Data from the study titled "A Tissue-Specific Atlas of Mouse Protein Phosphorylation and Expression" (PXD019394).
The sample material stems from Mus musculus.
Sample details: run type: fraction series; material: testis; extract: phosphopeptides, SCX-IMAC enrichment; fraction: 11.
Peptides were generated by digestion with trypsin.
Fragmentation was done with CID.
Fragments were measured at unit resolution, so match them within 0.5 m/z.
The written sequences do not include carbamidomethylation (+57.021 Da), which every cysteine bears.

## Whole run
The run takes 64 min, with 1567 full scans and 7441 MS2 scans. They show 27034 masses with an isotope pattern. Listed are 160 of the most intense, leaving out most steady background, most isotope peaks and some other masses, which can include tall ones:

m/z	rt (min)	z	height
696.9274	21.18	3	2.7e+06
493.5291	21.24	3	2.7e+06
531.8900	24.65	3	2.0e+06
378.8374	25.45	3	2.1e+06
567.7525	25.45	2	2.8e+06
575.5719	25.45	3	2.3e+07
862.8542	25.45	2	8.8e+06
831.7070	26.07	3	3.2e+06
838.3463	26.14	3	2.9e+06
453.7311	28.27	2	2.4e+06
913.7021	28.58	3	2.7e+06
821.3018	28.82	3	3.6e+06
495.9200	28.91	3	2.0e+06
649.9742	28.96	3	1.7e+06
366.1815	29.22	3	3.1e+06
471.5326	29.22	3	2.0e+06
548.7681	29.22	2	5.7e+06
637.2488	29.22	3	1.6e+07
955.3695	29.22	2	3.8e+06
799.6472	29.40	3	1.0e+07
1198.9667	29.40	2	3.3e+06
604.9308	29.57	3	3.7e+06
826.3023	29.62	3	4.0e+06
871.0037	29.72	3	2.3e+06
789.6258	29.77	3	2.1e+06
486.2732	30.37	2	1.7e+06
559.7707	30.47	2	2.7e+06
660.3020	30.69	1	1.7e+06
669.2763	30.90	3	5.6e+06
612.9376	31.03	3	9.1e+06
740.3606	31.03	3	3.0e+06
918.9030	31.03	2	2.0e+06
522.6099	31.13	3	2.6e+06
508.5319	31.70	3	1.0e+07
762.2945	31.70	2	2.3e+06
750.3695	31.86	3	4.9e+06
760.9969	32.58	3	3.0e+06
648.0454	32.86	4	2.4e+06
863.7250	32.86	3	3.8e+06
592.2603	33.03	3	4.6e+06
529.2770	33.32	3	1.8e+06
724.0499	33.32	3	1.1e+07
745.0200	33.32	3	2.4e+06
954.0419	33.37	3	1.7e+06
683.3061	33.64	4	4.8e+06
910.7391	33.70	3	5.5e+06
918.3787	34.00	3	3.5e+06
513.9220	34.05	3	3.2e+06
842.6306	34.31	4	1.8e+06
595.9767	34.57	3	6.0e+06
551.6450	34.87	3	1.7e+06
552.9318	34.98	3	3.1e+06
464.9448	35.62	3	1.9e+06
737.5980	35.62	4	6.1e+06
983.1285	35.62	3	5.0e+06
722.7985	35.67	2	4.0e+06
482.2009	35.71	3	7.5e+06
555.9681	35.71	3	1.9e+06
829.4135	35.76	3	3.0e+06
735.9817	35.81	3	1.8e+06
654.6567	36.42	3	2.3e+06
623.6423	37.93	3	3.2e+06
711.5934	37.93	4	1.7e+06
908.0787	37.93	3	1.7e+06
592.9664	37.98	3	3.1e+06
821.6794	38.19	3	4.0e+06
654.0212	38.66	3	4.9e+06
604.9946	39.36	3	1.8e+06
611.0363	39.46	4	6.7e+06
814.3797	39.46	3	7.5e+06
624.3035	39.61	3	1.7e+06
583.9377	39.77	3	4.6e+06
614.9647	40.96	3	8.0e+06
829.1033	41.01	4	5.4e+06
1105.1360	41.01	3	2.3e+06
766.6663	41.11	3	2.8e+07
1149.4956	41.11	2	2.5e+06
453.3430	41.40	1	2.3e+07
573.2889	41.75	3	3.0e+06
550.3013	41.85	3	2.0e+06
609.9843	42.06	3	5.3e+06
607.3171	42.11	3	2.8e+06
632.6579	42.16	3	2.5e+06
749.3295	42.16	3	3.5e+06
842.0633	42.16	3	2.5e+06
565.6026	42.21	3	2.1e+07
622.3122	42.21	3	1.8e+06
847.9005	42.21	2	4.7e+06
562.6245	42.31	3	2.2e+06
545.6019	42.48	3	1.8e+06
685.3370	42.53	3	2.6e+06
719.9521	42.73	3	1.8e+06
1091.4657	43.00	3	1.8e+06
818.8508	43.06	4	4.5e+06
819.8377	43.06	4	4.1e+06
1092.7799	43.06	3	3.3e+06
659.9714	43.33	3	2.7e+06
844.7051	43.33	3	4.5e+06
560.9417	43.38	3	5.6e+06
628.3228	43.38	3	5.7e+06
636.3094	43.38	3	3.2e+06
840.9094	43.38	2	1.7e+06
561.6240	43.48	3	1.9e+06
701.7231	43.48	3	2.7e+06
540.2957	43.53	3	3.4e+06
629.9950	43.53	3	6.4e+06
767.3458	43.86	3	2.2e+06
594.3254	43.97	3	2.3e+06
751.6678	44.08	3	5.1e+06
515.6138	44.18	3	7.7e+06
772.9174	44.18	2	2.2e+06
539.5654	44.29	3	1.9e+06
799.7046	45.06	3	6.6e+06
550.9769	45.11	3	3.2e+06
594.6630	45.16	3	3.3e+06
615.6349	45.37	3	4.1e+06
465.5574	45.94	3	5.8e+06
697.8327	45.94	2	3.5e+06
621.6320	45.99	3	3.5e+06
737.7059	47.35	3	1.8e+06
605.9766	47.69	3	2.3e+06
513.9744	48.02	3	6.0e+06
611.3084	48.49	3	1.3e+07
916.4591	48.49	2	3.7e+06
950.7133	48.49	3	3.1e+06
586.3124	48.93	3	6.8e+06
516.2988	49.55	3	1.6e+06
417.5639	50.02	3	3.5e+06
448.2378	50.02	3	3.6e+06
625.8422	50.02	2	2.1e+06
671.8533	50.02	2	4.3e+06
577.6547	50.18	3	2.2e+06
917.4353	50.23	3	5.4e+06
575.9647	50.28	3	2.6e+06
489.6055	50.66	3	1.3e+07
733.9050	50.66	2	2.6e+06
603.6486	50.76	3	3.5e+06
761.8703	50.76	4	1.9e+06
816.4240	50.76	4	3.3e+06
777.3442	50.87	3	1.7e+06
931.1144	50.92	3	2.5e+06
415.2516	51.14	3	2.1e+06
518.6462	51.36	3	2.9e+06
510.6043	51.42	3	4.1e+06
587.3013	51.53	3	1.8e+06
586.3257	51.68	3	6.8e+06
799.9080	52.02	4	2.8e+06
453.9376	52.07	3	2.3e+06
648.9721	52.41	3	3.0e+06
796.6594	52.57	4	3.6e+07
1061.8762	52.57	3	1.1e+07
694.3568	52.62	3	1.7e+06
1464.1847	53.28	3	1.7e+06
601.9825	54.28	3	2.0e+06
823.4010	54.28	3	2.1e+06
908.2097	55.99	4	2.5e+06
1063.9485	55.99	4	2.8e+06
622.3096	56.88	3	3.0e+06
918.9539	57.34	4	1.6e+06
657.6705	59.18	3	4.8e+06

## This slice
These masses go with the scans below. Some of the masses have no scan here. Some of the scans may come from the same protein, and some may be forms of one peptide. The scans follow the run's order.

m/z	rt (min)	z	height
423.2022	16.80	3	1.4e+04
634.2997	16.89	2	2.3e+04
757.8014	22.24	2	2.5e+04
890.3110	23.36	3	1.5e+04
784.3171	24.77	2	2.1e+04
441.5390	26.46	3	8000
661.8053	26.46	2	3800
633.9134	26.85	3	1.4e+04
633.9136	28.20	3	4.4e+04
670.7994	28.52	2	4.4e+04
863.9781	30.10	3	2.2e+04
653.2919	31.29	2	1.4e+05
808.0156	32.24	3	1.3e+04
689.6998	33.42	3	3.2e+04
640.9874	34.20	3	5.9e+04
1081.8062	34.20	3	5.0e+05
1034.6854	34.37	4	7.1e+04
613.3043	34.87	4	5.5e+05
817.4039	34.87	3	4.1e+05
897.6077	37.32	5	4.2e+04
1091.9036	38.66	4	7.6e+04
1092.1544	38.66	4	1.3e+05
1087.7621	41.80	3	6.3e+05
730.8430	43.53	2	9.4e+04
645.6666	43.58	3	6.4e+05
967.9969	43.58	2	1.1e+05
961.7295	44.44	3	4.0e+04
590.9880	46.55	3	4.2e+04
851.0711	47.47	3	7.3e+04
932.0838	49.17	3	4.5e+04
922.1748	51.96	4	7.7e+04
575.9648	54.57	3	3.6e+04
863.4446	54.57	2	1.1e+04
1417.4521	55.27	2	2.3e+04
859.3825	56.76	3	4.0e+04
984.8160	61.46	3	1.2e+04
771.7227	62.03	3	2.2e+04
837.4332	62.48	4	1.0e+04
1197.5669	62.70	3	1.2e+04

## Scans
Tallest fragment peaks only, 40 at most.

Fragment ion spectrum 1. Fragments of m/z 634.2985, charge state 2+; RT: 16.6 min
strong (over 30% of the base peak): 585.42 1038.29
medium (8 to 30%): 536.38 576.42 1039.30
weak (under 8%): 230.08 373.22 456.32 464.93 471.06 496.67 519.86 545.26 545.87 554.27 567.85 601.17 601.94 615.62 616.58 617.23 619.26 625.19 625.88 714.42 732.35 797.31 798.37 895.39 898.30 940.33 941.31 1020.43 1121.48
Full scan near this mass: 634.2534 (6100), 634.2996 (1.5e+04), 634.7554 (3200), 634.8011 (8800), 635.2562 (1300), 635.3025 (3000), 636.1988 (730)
Matched peaks: 373.22 y3, 1038.29 y9, 519.86 y9^2, 230.08 b2, 496.67 b9^2, 1121.48 b10, 456.32 y4-98, 536.38 y4-18, 940.33 y9-98, 1020.43 y9-18, 797.31 b8-98, 585.42 p-98^2, 625.19 p-18^2, 798.37 b8-98+i, 1039.30 y9+i
Rank 1: TKPSSNVT(ph)PEK (0.99)
Source protein: Tudor domain-containing protein 1 (Tdrd1, Q99MV1)

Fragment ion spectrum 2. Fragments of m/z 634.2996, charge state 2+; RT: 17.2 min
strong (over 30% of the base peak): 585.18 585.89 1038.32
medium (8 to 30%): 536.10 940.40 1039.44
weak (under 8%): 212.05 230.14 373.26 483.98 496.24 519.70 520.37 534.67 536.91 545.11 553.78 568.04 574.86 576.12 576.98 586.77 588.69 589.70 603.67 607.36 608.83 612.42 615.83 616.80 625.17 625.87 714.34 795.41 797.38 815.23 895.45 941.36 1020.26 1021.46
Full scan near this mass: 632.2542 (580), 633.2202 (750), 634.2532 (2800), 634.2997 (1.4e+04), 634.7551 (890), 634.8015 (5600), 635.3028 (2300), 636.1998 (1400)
Same precursor as scan 1. Shared peaks include scan 1's b2, y3, y9 and y9^2.
Matched peaks: 373.26 y3, 1038.32 y9, 519.70 y9^2, 230.14 b2, 714.34 b7, 895.45 b8, 536.10 y4-18, 940.40 y9-98, 574.86 y10-18^2, 212.05 b2-18, 797.38 b8-98, 585.18 p-98^2, 625.17 p-18^2, 536.91 y4-18+i, 1039.44 y9+i
Rank 1: TKPSSNVT(ph)PEK (0.98)
Source protein: Tudor domain-containing protein 1 (Tdrd1, Q99MV1)

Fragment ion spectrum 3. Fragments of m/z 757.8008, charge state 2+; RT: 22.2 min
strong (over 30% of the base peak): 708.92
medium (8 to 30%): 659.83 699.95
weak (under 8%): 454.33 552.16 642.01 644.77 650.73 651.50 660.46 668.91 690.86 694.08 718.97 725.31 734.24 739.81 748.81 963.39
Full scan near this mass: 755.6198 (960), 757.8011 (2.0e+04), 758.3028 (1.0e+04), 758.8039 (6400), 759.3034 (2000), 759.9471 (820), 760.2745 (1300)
Matched peaks: 454.33 b4-98, 708.92 p-98^2, 748.81 p-18^2
Rank 1: RLS(ph)DSSTKDS(ph)MK (0.45) or RLS(ph)DS(ph)STKDSMK (0.05)
Source protein: Rab11 family-interacting protein 1 (Rab11fip1, Q9D620), if the peptide is right

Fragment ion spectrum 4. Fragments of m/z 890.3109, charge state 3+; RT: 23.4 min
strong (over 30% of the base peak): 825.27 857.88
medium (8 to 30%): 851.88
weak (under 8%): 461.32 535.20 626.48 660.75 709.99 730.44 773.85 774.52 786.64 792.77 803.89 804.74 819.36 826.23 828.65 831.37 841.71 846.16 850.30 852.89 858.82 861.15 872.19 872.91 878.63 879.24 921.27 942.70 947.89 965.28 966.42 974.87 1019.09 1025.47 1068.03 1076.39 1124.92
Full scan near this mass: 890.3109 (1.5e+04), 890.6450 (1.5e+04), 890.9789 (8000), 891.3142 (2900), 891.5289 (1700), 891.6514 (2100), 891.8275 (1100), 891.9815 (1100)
Matched peaks: 1068.03 y19^2, 535.20 b5, 965.28 b9, 773.85 b14^2, 921.27 b16^2, 803.89 y15-98^2, 861.15 y16-98^2, 1019.09 y19-98^2, 857.88 p-98^3, 966.42 b9+i
Rank 1: GKHPDGEEDGNS(ph)DQS(ph)QAS(ph)EATGGR (0.70) or GKHPDGEEDGNS(ph)DQS(ph)QASEAT(ph)GGR (0.15)
Source protein: Melanoma-associated antigen D1 (Maged2, Q9ER67), if the peptide is right

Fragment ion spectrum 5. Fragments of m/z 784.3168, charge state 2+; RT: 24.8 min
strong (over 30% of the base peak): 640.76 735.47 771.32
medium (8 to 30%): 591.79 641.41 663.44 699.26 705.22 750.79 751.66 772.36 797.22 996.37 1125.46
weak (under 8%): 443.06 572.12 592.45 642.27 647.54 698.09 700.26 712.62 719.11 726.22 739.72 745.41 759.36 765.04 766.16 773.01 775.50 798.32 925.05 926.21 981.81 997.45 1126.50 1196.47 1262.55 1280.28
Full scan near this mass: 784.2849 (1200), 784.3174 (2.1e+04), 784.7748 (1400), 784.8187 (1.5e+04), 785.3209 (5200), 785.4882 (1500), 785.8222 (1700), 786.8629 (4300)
Matched peaks: 443.06 y4, 572.12 y5, 797.22 y8, 926.21 y9, 640.76 y12^2, 705.22 y13^2, 642.27 b6, 771.32 b7, 996.37 b10, 1125.46 b11, 1196.47 b12, 663.44 b13^2, 699.26 y8-98, 1262.55 y12-18, 591.79 y12-98^2, 735.47 p-98^2, 772.36 b7+i, 798.32 y8+i, 997.45 b10+i, 1126.50 b11+i
Rank 1: SAEPTREPGAEAES(ph)G (0.99)
Source protein: Protein unc-119 homolog A (Unc119, Q9Z2R6)

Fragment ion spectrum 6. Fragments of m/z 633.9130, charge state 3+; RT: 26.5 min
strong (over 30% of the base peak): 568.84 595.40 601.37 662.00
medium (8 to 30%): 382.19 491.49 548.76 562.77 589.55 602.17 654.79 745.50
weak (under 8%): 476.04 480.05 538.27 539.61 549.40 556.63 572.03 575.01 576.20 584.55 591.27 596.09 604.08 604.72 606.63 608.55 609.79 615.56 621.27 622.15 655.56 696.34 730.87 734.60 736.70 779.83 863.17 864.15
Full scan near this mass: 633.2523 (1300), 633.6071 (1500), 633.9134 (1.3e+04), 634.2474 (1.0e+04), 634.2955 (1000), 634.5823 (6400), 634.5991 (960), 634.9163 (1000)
Matched peaks: 491.49 y7^2, 548.76 y8^2, 662.00 y10^2, 745.50 y11^2, 538.27 b8^2, 696.34 y11-98^2, 779.83 y12-98^2, 621.27 b10-98^2, 601.37 p-98^3
Rank 1: RSS(ph)S(ph)PEDRYTEQER (0.80) or RS(ph)SS(ph)PEDRYTEQER (0.15)
Source protein: Pre-mRNA-splicing factor CWC22 homolog (Cwc22, Q8C5N3)

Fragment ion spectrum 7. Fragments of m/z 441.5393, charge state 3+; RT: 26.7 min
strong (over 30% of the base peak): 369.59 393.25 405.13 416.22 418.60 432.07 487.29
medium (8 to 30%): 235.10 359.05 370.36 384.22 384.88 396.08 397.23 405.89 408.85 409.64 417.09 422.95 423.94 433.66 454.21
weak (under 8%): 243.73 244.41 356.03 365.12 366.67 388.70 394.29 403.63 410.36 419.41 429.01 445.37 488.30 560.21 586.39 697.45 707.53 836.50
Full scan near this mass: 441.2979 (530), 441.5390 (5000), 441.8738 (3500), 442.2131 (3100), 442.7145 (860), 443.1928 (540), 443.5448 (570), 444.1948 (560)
Matched peaks: 359.05 y3, 487.29 y5, 586.39 y6, 836.50 b7, 418.60 b7^2, 433.66 b9-98^2, 369.59 b6^2 or b7-98^2, 405.13 b8-98^2 or y9-98^2, 416.22 y4 or b3, 454.21 y9^2 or b8^2, 408.85 p-98^3, 488.30 y5+i
Rank 1: QRMS(ph)PGVAGSPR (0.99)
Source protein: Nuclear receptor coactivator 2 (Ncoa2, Q61026)

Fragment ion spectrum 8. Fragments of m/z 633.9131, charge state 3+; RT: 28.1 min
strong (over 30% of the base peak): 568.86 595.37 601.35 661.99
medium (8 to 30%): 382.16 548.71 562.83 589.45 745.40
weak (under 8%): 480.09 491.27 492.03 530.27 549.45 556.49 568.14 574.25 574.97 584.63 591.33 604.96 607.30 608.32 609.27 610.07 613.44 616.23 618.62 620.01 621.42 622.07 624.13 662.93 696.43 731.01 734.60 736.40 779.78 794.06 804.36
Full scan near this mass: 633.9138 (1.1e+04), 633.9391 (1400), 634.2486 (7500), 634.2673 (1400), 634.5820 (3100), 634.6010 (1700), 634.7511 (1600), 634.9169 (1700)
Matched peaks: 548.71 y8^2, 661.99 y10^2, 745.40 y11^2, 804.36 b6, 480.09 b4-98, 621.42 b10-98^2, 601.35 p-98^3
Rank 1: RSS(ph)S(ph)PEDRYTEQER (0.80) or RS(ph)SS(ph)PEDRYTEQER (0.20)
Source protein: Pre-mRNA-splicing factor CWC22 homolog (Cwc22, Q8C5N3)

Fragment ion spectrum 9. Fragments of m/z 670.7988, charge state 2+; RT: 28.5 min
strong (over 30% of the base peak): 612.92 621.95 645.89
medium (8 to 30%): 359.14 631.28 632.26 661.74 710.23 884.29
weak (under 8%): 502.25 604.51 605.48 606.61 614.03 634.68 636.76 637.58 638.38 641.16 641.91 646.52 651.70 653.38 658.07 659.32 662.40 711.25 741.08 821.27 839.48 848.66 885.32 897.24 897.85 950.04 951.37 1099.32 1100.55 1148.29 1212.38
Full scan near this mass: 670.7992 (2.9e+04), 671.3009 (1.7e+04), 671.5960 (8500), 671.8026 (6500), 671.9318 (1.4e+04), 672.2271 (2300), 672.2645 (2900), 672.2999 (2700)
Matched peaks: 359.14 y3, 710.23 y6, 1099.32 y9, 1212.38 y10, 606.61 y10^2, 502.25 b4, 631.28 b5, 821.27 y7-18, 951.37 y8-17, 884.29 b8-98, 621.95 p-98^2, 661.74 p-18^2, 885.32 b8-98+i
Rank 1: KLMEEPSS(ph)PSR (0.80) or KLMEEPS(ph)SPSR (0.15)
Source protein: Membrane-anchored junction protein (Majin, Q9D992)

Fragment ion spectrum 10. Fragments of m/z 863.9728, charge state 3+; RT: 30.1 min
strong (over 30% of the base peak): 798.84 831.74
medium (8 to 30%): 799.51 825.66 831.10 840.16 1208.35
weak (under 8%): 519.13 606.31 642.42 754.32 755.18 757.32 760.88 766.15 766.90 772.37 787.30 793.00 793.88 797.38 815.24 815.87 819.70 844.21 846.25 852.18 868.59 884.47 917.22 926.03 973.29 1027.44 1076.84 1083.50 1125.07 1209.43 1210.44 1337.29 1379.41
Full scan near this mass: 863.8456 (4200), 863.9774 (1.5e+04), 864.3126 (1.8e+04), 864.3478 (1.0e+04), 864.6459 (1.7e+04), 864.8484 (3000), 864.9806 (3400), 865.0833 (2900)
Matched peaks: 754.32 y12^2, 917.22 y14^2, 642.42 b6, 757.32 b7, 1083.50 b9, 1379.41 b11, 868.59 y14-98^2, 926.03 y15-98^2, 798.84 b14-98^2, 831.74 p-98^3
Rank 1: IVKGEDDYYT(ph)DGEES(ph)S(ph)DDGKK (0.40) or IVKGEDDYY(ph)TDGEES(ph)S(ph)DDGKK (0.05)
Source protein: Cilia- and flagella-associated protein 97 (Cfap97, Q6ZPR1), if the peptide is right

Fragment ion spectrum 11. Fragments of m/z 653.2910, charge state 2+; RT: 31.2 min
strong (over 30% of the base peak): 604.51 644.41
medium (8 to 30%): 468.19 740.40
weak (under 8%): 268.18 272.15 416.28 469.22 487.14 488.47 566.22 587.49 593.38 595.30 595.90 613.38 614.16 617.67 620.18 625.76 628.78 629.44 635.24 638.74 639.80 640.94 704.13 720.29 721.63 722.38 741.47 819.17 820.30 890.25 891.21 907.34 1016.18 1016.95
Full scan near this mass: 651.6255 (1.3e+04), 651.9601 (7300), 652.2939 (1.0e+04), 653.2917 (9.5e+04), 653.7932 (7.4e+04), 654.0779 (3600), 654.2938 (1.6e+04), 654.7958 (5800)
Matched peaks: 416.28 y4, 487.14 y5, 740.40 y8, 566.22 b4, 819.17 b7, 468.19 b4-98, 1016.18 b10-18, 604.51 p-98^2, 644.41 p-18^2, 741.47 y8+i, 820.30 b7+i
Rank 1: (pyro)-QRMS(ph)PGVAGSPR (0.99)
Source protein: Nuclear receptor coactivator 2 (Ncoa2, Q61026)

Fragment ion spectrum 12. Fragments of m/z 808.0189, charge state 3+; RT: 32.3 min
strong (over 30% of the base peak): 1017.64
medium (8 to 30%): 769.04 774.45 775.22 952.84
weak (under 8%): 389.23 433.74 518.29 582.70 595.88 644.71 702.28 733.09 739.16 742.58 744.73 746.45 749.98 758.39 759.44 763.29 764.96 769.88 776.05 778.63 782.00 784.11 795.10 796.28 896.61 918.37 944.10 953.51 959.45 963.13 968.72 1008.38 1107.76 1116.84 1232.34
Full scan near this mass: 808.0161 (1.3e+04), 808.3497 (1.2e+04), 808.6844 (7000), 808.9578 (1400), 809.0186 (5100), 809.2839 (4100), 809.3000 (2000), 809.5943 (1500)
Matched peaks: 389.23 y4, 518.29 y5, 896.61 b15^2, 952.84 b16^2, 1017.64 b17^2, 1107.76 b19-18^2, 775.22 p-98^3
Rank 1: RQSARPST(ph)PEPDCTQLEPTGD (0.50) or RQSARPS(ph)TPEPDCTQLEPTGD (0.30) or RQS(ph)ARPSTPEPDCTQLEPTGD (0.20)
Source protein: TBC1 domain family member 1 (Tbc1d1, Q60949)

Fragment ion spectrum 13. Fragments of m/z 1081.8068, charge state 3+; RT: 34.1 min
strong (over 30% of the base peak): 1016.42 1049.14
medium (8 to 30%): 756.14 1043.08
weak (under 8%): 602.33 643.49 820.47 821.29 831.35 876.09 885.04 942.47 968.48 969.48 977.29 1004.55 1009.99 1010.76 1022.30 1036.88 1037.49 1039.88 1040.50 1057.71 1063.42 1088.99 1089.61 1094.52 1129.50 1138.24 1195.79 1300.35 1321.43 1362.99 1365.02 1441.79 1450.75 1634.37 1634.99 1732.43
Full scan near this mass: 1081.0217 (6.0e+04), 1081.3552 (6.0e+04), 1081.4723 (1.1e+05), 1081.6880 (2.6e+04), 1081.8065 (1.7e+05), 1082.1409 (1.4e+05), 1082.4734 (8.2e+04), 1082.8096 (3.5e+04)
Matched peaks: 756.14 y15^2, 885.04 y17^2, 1138.24 y21^2, 968.48 b8, 1732.43 b14, 1094.52 b10-98, 1057.71 b18-98^2, 1441.79 b26-18^2, 1049.14 p-98^3, 969.48 b8+i
Rank 1: RIQVQEVDGS(ph)S(ph)DEEPERPAEASATSAPAR with an M+1 precursor (0.90)
Source protein: Sperm-associated antigen 1 (Spag1, Q80ZX8)

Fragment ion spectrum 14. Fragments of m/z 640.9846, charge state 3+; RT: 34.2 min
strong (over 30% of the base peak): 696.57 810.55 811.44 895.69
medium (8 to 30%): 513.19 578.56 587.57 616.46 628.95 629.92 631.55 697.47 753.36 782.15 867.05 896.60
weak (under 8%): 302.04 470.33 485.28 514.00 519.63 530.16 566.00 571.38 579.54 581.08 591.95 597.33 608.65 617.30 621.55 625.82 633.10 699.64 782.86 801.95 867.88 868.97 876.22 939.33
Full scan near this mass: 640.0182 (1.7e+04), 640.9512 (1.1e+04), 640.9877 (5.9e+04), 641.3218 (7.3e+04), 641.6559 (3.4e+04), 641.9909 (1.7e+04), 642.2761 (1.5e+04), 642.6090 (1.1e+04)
Matched peaks: 696.57 y14^2, 753.36 y15^2, 782.15 y16^2, 810.55 y17^2, 867.05 y18^2, 895.69 y19^2, 302.04 b3, 530.16 b6, 587.57 b13^2, 513.19 b6-17, 578.56 y18^3 or b13-18^2, 514.00 b6-17+i
Rank 1: MGLGGNPYGPAGTGKTESVK (0.90)
Source protein: Cytoplasmic dynein 2 heavy chain 1 (Dync2h1, Q45VK7)

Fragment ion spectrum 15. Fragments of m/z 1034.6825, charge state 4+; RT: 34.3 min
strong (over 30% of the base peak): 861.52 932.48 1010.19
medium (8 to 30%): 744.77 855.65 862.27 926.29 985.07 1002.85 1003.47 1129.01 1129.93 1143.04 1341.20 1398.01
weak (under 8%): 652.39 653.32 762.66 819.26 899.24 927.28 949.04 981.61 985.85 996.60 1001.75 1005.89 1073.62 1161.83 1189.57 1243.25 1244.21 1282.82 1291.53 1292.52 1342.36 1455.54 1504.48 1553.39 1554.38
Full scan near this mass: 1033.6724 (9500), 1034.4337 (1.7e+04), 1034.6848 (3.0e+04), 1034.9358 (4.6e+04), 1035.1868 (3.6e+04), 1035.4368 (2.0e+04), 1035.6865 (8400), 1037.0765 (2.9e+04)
Matched peaks: none
Rank 1: no reliable match

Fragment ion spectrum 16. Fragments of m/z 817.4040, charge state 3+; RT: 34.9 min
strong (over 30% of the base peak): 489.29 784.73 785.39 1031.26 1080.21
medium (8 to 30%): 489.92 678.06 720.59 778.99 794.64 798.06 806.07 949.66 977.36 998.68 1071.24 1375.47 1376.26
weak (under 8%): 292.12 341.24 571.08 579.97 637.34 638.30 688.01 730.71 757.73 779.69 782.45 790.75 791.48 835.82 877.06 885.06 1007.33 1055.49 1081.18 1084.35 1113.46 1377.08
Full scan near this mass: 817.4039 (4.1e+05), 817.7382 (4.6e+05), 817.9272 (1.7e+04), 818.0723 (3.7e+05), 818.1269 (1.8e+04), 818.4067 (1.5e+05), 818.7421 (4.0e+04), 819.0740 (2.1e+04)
Matched peaks: 341.24 y3, 977.36 y9, 489.29 y9^2, 579.97 y10^2, 678.06 y12^2, 885.06 y16^2, 1080.21 y20^2, 720.59 y20^3, 292.12 b2, 778.99 y15-98^2, 835.82 y16-98^2, 1031.26 y20-98^2, 1071.24 y20-18^2, 949.66 b18-98^2 or y19-98^2, 998.68 y19^2 or b18^2
Rank 1: YQYGGLNSGRPVT(ph)PPRTANPPK (0.85)
Source protein: Serine/threonine-protein phosphatase PP1-beta catalytic subunit (Ppp1cb, P62141)

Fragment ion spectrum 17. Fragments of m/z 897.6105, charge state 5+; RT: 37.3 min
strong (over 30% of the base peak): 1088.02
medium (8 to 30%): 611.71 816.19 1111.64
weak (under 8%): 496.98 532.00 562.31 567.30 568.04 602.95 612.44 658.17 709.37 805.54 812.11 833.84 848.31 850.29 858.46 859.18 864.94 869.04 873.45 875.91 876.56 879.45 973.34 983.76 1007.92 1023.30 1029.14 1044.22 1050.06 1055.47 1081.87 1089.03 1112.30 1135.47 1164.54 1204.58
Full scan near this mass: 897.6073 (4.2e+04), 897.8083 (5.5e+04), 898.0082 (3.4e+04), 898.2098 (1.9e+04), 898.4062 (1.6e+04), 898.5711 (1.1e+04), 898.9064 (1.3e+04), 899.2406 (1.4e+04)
Matched peaks: none
Rank 1: none found

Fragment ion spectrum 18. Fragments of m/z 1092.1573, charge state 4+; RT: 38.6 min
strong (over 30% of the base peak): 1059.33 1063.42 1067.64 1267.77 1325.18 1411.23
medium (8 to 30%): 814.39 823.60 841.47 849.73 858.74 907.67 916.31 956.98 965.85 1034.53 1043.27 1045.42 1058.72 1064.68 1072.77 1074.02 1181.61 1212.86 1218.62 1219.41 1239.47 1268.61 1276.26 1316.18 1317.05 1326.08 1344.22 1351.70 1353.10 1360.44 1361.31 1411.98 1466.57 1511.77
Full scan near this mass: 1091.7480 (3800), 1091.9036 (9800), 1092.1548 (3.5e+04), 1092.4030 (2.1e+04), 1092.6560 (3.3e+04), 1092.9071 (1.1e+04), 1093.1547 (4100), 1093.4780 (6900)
Matched peaks: 1045.42 y8, 965.85 y16^2, 1181.61 y20^2, 1239.47 y21^2, 1267.77 y22^2, 1325.18 y23^2, 1360.44 y24^2, 1411.23 y25^2, 823.60 b14^2, 858.74 b15^2, 916.31 b16^2, 1276.26 y23-98^2, 1067.64 p-98^4
Rank 1: DLHDDDEDEEMAETADGDSMNVEESS(ph)QGSTTS(ph)DHLQHK with an M+1 precursor (0.10) or DLHDDDEDEEMAETADGDSMNVEES(ph)SQGSTTS(ph)DHLQHK with an M+1 precursor (0.10) or DLHDDDEDEEMAETADGDSMNVEESSQGS(ph)TTS(ph)DHLQHK with an M+1 precursor (0.10)
Source protein: Protein phosphatase inhibitor 2 (Ppp1r2, Q9DCL8), if the peptide is right

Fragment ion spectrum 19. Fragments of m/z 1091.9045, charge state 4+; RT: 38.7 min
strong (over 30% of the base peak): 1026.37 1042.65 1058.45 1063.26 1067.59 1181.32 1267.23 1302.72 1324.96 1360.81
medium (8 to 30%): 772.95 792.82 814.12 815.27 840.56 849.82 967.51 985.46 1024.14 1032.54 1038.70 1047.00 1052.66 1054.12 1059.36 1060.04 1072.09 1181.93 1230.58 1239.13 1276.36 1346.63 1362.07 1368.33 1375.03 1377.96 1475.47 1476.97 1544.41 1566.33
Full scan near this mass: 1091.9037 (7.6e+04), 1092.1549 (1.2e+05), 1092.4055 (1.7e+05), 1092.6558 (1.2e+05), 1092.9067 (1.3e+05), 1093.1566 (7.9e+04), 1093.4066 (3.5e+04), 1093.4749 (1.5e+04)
Matched peaks: 1032.54 y18^2, 1181.32 y20^2, 1239.13 y21^2, 1267.23 y22^2, 1324.96 y23^2, 1360.81 y24^2, 1475.47 y26^2, 1544.41 b13, 772.95 b13^2, 1362.07 y25-98^2, 1377.96 b24-18^2, 1067.59 p-98^4
Rank 1: DLHDDDEDEEMAETADGDS(ph)MNVEESSQGSTTS(ph)DHLQHK (0.05) or DLHDDDEDEEMAETADGDS(ph)MNVEESSQGS(ph)TTSDHLQHK (0.05) or DLHDDDEDEEMAETADGDSMNVEESS(ph)QGSTTS(ph)DHLQHK (0.05) or DLHDDDEDEEMAETADGDS(ph)MNVEESS(ph)QGSTTSDHLQHK (0.05)
Source protein: Protein phosphatase inhibitor 2 (Ppp1r2, Q9DCL8), if the peptide is right

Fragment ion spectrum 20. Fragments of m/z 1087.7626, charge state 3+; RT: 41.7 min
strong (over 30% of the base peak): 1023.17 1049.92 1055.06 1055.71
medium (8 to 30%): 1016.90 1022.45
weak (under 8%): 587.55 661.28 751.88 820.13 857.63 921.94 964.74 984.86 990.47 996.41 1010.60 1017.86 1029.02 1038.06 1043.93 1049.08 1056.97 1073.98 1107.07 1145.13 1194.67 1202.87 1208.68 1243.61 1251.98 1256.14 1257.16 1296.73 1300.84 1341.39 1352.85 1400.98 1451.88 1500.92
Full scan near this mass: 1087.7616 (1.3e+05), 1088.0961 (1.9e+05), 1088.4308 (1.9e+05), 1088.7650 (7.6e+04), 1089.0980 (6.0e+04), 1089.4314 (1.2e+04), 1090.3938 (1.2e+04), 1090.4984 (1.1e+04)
Matched peaks: none
Rank 1: unknown

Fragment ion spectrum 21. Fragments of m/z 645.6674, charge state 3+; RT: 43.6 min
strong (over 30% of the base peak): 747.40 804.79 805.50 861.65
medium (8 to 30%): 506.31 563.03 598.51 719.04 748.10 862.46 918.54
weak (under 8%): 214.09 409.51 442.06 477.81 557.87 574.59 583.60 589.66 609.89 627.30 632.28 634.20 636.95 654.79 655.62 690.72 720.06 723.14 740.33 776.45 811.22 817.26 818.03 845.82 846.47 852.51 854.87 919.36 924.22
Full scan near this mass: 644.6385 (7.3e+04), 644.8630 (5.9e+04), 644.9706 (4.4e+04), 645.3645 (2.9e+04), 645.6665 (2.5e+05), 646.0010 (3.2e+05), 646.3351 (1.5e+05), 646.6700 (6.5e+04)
Matched peaks: 817.26 y8, 506.31 y10^2, 563.03 y11^2, 598.51 y12^2, 654.79 y13^2, 719.04 y15^2, 747.40 y16^2, 804.79 y17^2, 861.65 y18^2, 918.54 y19^2, 214.09 b2, 442.06 b4, 627.30 b7, 740.33 b8, 811.22 b9, 723.14 b8-17
Rank 1: VNIDGGAIALGHPLGASGCR (0.99)
Source protein: Acetyl-CoA acetyltransferase, cytosolic (Acat2, Q8CAY6)

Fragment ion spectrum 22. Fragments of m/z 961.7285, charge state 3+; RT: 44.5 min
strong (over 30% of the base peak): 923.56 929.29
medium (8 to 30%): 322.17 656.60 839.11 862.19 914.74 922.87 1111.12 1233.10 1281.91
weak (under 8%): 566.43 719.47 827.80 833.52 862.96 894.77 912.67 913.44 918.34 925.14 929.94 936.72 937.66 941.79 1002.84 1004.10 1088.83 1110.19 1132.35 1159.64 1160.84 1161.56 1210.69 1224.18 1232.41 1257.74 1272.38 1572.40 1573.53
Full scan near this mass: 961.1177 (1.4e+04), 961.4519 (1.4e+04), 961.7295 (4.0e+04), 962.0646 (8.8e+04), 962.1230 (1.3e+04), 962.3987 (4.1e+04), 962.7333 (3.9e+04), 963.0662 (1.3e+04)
Matched peaks: 322.17 y2, 566.43 y4, 656.60 y10^2, 936.72 y15^2, 1572.40 b13, 1159.64 b19^2, 1224.18 b20^2, 1281.91 b21^2, 862.19 y7-17, 833.52 y13-18^2, 839.11 b7-17, 1232.41 b21-98^2, 929.29 p-98^3, 1573.53 b13+i
Rank 1: (pyro)-QAS(ph)DEDFRTSQEDLRYPTDEDFR (0.60) or (pyro)-QASDEDFRTS(ph)QEDLRYPTDEDFR (0.20) or (pyro)-QASDEDFRT(ph)SQEDLRYPTDEDFR (0.05)
Source protein: RNA-binding protein 12B-A (Rbm12b1, Q80YR9)

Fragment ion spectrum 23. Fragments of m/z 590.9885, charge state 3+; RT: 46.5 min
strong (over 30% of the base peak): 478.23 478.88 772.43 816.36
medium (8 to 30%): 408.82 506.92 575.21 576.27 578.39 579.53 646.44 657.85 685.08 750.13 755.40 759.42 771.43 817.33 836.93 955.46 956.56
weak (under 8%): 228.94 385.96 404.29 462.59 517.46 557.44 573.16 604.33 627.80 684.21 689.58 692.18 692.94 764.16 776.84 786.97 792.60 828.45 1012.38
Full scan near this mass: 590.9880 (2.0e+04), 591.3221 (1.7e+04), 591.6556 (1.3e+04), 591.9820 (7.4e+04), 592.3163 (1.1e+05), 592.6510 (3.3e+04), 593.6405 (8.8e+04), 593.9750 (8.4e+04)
Matched peaks: 404.29 y3, 646.44 y5, 759.42 y6, 955.46 y8, 478.23 y8^2, 578.39 y10^2, 836.93 y14^2, 816.36 b7, 408.82 b7^2, 1012.38 b9, 506.92 b9^2, 627.80 b11^2, 684.21 b12^2, 755.40 b13-18^2, 817.33 b7+i, 956.56 y8+i
Rank 1: VLKDCSIPVIELCPK (0.99)
Source protein: Beta-gamma crystallin domain containing 3 (Crybg3, A0A338P6N4)

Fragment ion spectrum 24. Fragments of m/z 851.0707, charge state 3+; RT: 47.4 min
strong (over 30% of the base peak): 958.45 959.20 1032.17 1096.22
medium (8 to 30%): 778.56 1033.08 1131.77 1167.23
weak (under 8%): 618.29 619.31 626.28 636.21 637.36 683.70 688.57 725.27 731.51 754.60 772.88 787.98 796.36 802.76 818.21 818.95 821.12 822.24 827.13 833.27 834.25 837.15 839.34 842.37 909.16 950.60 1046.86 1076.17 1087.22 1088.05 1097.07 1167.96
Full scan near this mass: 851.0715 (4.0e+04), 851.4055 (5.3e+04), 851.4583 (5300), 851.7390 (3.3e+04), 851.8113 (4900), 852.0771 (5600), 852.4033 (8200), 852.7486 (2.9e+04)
Matched peaks: 796.36 y12^2, 958.45 y15^2, 1032.17 y16^2, 1096.22 y17^2, 1131.77 y18^2, 1167.23 y19^2, 778.56 y19^3, 636.21 b6, 618.29 b6-18, 637.36 b6+i
Rank 1: SMAAQFPVQNNLFEEQERQER (0.90)
Source protein: TRAF-type zinc finger domain-containing protein 1 (Trafd1, Q3UDK1)

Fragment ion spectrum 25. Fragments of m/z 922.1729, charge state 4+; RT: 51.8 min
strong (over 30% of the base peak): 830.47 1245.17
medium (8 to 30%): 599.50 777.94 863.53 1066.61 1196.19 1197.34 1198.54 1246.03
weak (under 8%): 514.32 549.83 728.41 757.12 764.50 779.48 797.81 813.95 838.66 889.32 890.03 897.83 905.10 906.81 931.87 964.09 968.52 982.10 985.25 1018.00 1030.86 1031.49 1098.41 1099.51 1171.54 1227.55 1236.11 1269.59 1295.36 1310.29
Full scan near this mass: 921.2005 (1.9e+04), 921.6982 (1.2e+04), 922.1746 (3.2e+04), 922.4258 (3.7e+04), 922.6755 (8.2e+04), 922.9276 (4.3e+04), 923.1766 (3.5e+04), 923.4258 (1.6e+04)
Matched peaks: 890.03 y16^2, 1030.86 y18^2, 1066.61 y19^2, 1245.17 y22^2, 830.47 y22^3, 863.53 y23^3, 728.41 b6, 514.32 b9^2, 1098.41 b10, 549.83 b10^2, 1197.34 b11, 599.50 b11^2, 777.94 b14^2, 1269.59 b22^2, 982.10 y18-98^2, 1099.51 b10+i, 1198.54 b11+i
Rank 1: IRAEEEDLAAVPFLAS(ph)DNEEEEDDKGSTGSLIR (0.40) or IRAEEEDLAAVPFLASDNEEEEDDKGSTGS(ph)LIR (0.20) or IRAEEEDLAAVPFLASDNEEEEDDKGS(ph)TGSLIR (0.20) or IRAEEEDLAAVPFLASDNEEEEDDKGST(ph)GSLIR (0.10)
Source protein: E3 ubiquitin-protein ligase HERC2 (Herc2, Q4U2R1)

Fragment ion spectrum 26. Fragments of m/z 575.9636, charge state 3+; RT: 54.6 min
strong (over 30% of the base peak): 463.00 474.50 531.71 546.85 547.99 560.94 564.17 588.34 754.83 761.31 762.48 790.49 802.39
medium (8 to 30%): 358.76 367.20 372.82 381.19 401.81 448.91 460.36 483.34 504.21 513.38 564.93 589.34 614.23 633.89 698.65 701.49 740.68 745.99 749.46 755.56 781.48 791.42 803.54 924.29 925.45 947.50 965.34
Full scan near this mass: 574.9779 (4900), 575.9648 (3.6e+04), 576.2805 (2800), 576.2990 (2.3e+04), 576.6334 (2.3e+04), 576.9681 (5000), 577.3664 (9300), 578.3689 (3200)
Matched peaks: 460.36 y4, 588.34 y5, 701.49 y6, 802.39 y7, 401.81 y7^2, 965.34 y8, 483.34 y8^2, 749.46 y12^2, 761.31 b6, 381.19 b6^2, 924.29 b7, 463.00 b7^2, 513.38 b8^2, 633.89 b10^2, 754.83 b12^2, 790.49 b13^2, 947.50 y8-18, 367.20 b3-18, 504.21 b8-18^2, 560.94 b9-18^2, 745.99 b12-18^2, 781.48 b13-18^2, 614.23 b5 or y10^2, 589.34 y5+i, 762.48 b6+i, 803.54 y7+i
Rank 1: DLRNDFYTIQELAK (0.99)
Source protein: RIKEN cDNA 4930544G11 gene (4930544G11Rik, Q9CR99)

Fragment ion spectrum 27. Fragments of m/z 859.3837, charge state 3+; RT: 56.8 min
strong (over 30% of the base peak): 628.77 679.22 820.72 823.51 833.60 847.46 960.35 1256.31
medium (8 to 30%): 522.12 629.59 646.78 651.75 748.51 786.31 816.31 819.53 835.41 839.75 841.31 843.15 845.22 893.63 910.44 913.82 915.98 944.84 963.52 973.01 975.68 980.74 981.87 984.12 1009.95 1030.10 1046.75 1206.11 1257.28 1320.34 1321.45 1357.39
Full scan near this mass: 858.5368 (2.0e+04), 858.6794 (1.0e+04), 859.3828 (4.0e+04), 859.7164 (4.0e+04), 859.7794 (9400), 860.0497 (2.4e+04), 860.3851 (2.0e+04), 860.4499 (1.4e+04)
Matched peaks: 1030.10 y7, 1256.31 y9, 628.77 y9^2, 1357.39 y10, 679.22 y10^2, 786.31 y12^2, 843.15 y13^2, 816.31 y20^3, 651.75 b12-18^2, 973.01 b17-18^2, 1257.28 y9+i
Rank 1: EKGYDEGLLTLTPEDWDFCCK (0.90)
Source protein: 5'-nucleotidase domain-containing protein 1 (Nt5dc1, Q8C5P5)

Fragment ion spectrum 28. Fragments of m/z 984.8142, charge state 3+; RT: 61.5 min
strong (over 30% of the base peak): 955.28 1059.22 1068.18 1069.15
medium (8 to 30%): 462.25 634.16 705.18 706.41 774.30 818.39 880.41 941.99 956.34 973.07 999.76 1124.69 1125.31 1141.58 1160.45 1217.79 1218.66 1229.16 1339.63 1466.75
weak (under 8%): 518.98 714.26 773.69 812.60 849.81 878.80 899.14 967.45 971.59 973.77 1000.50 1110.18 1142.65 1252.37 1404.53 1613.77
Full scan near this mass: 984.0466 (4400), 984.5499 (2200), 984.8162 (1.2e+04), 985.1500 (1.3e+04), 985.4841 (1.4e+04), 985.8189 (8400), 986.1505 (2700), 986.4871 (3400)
Matched peaks: 462.25 y4, 880.41 y8, 1339.63 y12, 999.76 y18^2, 1068.18 y19^2, 1124.69 y20^2, 1160.45 y21^2, 773.69 y21^3, 1217.79 y22^2, 849.81 y23^3, 899.14 y24^3, 634.16 b5, 705.18 b6, 818.39 b7, 955.28 b8, 1466.75 b13, 1613.77 b14, 973.07 b17^2, 1059.22 y19-18^2, 941.99 y17-18^2 or y25-18^3, 956.34 b8+i
Rank 1: (pyro)-QFFLDAIHPTEAIFSEDKSTTEPAFK (0.90)
Source protein: HMG box transcription factor BBX (Bbx, Q8VBW5)

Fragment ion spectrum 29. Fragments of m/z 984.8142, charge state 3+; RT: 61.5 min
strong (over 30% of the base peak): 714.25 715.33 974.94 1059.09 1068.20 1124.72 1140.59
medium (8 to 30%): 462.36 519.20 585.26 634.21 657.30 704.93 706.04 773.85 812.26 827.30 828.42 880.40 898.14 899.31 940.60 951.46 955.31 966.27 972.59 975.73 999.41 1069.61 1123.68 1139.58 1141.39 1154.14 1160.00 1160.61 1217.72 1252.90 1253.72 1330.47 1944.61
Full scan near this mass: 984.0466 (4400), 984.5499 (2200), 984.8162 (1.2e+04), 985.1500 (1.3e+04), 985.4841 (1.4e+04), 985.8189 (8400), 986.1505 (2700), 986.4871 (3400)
Same precursor as scan 28 and at about the same time. The peaks in common include scan 28's y4, y8, y18^2, y19^2, y20^2, y21^2, y21^3 and y22^2.
Matched peaks: 462.36 y4, 880.40 y8, 1123.68 y10, 951.46 y17^2, 999.41 y18^2, 1068.20 y19^2, 1124.72 y20^2, 1160.00 y21^2, 773.85 y21^3, 1217.72 y22^2, 812.26 y22^3, 519.20 b4, 634.21 b5, 955.31 b8, 1944.61 b17, 1330.47 b24^2, 1059.09 y19-18^2, 827.30 y15-17^2 or y15-18^2
Rank 1: (pyro)-QFFLDAIHPTEAIFSEDKSTTEPAFK (0.90)
Source protein: HMG box transcription factor BBX (Bbx, Q8VBW5)

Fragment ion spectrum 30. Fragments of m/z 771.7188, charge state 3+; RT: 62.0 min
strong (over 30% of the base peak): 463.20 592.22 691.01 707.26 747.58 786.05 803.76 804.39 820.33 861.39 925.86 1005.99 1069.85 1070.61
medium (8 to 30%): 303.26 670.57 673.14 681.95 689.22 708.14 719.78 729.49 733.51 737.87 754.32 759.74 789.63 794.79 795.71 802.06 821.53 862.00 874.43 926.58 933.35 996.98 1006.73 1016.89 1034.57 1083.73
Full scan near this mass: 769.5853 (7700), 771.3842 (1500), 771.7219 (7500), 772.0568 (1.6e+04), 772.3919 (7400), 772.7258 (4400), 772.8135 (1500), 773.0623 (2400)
Matched peaks: 303.26 y3, 463.20 y4, 592.22 y5, 707.26 y6, 820.33 y7, 933.35 y8, 691.01 b12^2, 747.58 b13^2, 804.39 b14^2, 861.39 b15^2, 925.86 b16^2, 1005.99 b17^2, 1034.57 b18^2, 1069.85 b19^2, 689.22 y6-18, 681.95 b12-18^2, 996.98 b17-18^2, 708.14 y6+i, 821.53 y7+i
Rank 1: STQVPHFLLEDLLLDECGAR (0.90)
Source protein: ATP-dependent RNA helicase DHX29 (Dhx29, Q6PGC1)

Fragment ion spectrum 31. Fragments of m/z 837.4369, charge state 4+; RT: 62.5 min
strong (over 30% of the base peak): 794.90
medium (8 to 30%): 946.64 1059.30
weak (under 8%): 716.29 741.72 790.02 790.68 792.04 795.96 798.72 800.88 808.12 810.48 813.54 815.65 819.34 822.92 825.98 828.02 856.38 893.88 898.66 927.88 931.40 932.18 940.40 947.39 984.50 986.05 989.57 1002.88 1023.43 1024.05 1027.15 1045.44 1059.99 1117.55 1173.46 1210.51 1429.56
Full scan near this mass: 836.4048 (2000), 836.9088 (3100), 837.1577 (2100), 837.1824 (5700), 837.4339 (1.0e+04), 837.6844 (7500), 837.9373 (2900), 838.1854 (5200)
Matched peaks: none
Rank 1: not identified

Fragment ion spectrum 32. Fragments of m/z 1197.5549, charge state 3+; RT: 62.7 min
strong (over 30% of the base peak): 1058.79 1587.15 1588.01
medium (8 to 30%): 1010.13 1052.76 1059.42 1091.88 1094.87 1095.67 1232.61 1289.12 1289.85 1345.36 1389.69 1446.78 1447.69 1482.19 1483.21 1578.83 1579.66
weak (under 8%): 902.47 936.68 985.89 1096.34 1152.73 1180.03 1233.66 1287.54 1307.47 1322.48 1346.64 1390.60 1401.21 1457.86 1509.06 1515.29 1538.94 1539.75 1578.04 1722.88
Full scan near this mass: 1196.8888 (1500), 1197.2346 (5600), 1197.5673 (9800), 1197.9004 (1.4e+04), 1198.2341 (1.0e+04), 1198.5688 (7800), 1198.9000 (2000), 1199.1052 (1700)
Matched peaks: none
Rank 1: no confident match

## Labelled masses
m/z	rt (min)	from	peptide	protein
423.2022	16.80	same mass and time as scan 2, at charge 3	TKPSSNVT(ph)PEK	Tdrd1
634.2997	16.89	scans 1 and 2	TKPSSNVT(ph)PEK	Tdrd1
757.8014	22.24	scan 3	RLS(ph)DSSTKDS(ph)MK (only a guess)	Rab11fip1, if the peptide is right
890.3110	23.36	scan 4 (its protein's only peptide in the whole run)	GKHPDGEEDGNS(ph)DQS(ph)QAS(ph)EATGGR (uncertain)	Maged2, if the peptide is right (rests on one peptide)
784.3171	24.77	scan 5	SAEPTREPGAEAES(ph)G	Unc119
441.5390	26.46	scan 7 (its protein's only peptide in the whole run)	QRMS(ph)PGVAGSPR	Ncoa2 (rests on one peptide)
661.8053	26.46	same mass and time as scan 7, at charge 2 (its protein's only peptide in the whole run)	QRMS(ph)PGVAGSPR	Ncoa2 (rests on one peptide)
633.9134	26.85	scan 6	RSS(ph)S(ph)PEDRYTEQER (site uncertain)	Cwc22
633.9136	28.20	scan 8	RSS(ph)S(ph)PEDRYTEQER (site uncertain)	Cwc22
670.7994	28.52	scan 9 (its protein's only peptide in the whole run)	KLMEEPSS(ph)PSR (site uncertain)	Majin (rests on one peptide)
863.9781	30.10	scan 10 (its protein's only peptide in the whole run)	IVKGEDDYYT(ph)DGEES(ph)S(ph)DDGKK (only a guess)	Cfap97, if the peptide is right (rests on one peptide)
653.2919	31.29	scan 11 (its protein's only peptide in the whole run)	(pyro)-QRMS(ph)PGVAGSPR	Ncoa2 (rests on one peptide)
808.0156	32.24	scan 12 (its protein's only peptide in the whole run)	RQSARPST(ph)PEPDCTQLEPTGD (site uncertain)	Tbc1d1 (rests on one peptide)
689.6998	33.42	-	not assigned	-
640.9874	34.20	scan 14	MGLGGNPYGPAGTGKTESVK	Dync2h1
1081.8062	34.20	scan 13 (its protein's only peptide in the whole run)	RIQVQEVDGS(ph)S(ph)DEEPERPAEASATSAPAR with an M+1 precursor	Spag1 (rests on one peptide)
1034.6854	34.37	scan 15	not assigned	-
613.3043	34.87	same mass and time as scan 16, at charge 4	YQYGGLNSGRPVT(ph)PPRTANPPK	Ppp1cb
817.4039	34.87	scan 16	YQYGGLNSGRPVT(ph)PPRTANPPK	Ppp1cb
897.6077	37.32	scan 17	not assigned	-
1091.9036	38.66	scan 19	DLHDDDEDEEMAETADGDS(ph)MNVEESSQGSTTS(ph)DHLQHK (only a guess)	Ppp1r2, if the peptide is right
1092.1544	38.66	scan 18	DLHDDDEDEEMAETADGDSMNVEESS(ph)QGSTTS(ph)DHLQHK with an M+1 precursor (only a guess)	Ppp1r2, if the peptide is right
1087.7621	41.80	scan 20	not assigned	-
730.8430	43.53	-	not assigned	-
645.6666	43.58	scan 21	VNIDGGAIALGHPLGASGCR	Acat2
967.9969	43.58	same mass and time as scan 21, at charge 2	VNIDGGAIALGHPLGASGCR	Acat2
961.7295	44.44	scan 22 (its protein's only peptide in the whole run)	(pyro)-QAS(ph)DEDFRTSQEDLRYPTDEDFR (site uncertain)	Rbm12b1 (rests on one peptide)
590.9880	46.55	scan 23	VLKDCSIPVIELCPK	Crybg3
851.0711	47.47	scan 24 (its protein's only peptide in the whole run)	SMAAQFPVQNNLFEEQERQER	Trafd1 (rests on one peptide)
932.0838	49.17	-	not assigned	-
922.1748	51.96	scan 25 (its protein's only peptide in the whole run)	IRAEEEDLAAVPFLAS(ph)DNEEEEDDKGSTGSLIR (site uncertain)	Herc2 (rests on one peptide)
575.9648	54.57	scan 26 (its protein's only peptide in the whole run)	DLRNDFYTIQELAK	RIKEN cDNA 4930544G11 gene (Q9CR99) (rests on one peptide)
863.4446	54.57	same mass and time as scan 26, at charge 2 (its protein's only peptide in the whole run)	DLRNDFYTIQELAK	RIKEN cDNA 4930544G11 gene (Q9CR99) (rests on one peptide)
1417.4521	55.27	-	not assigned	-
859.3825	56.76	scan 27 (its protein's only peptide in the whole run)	EKGYDEGLLTLTPEDWDFCCK	Nt5dc1 (rests on one peptide)
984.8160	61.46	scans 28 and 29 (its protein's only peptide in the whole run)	(pyro)-QFFLDAIHPTEAIFSEDKSTTEPAFK	Bbx (rests on one peptide)
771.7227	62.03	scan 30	STQVPHFLLEDLLLDECGAR	Dhx29
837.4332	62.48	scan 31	not assigned	-
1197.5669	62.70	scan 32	not assigned	-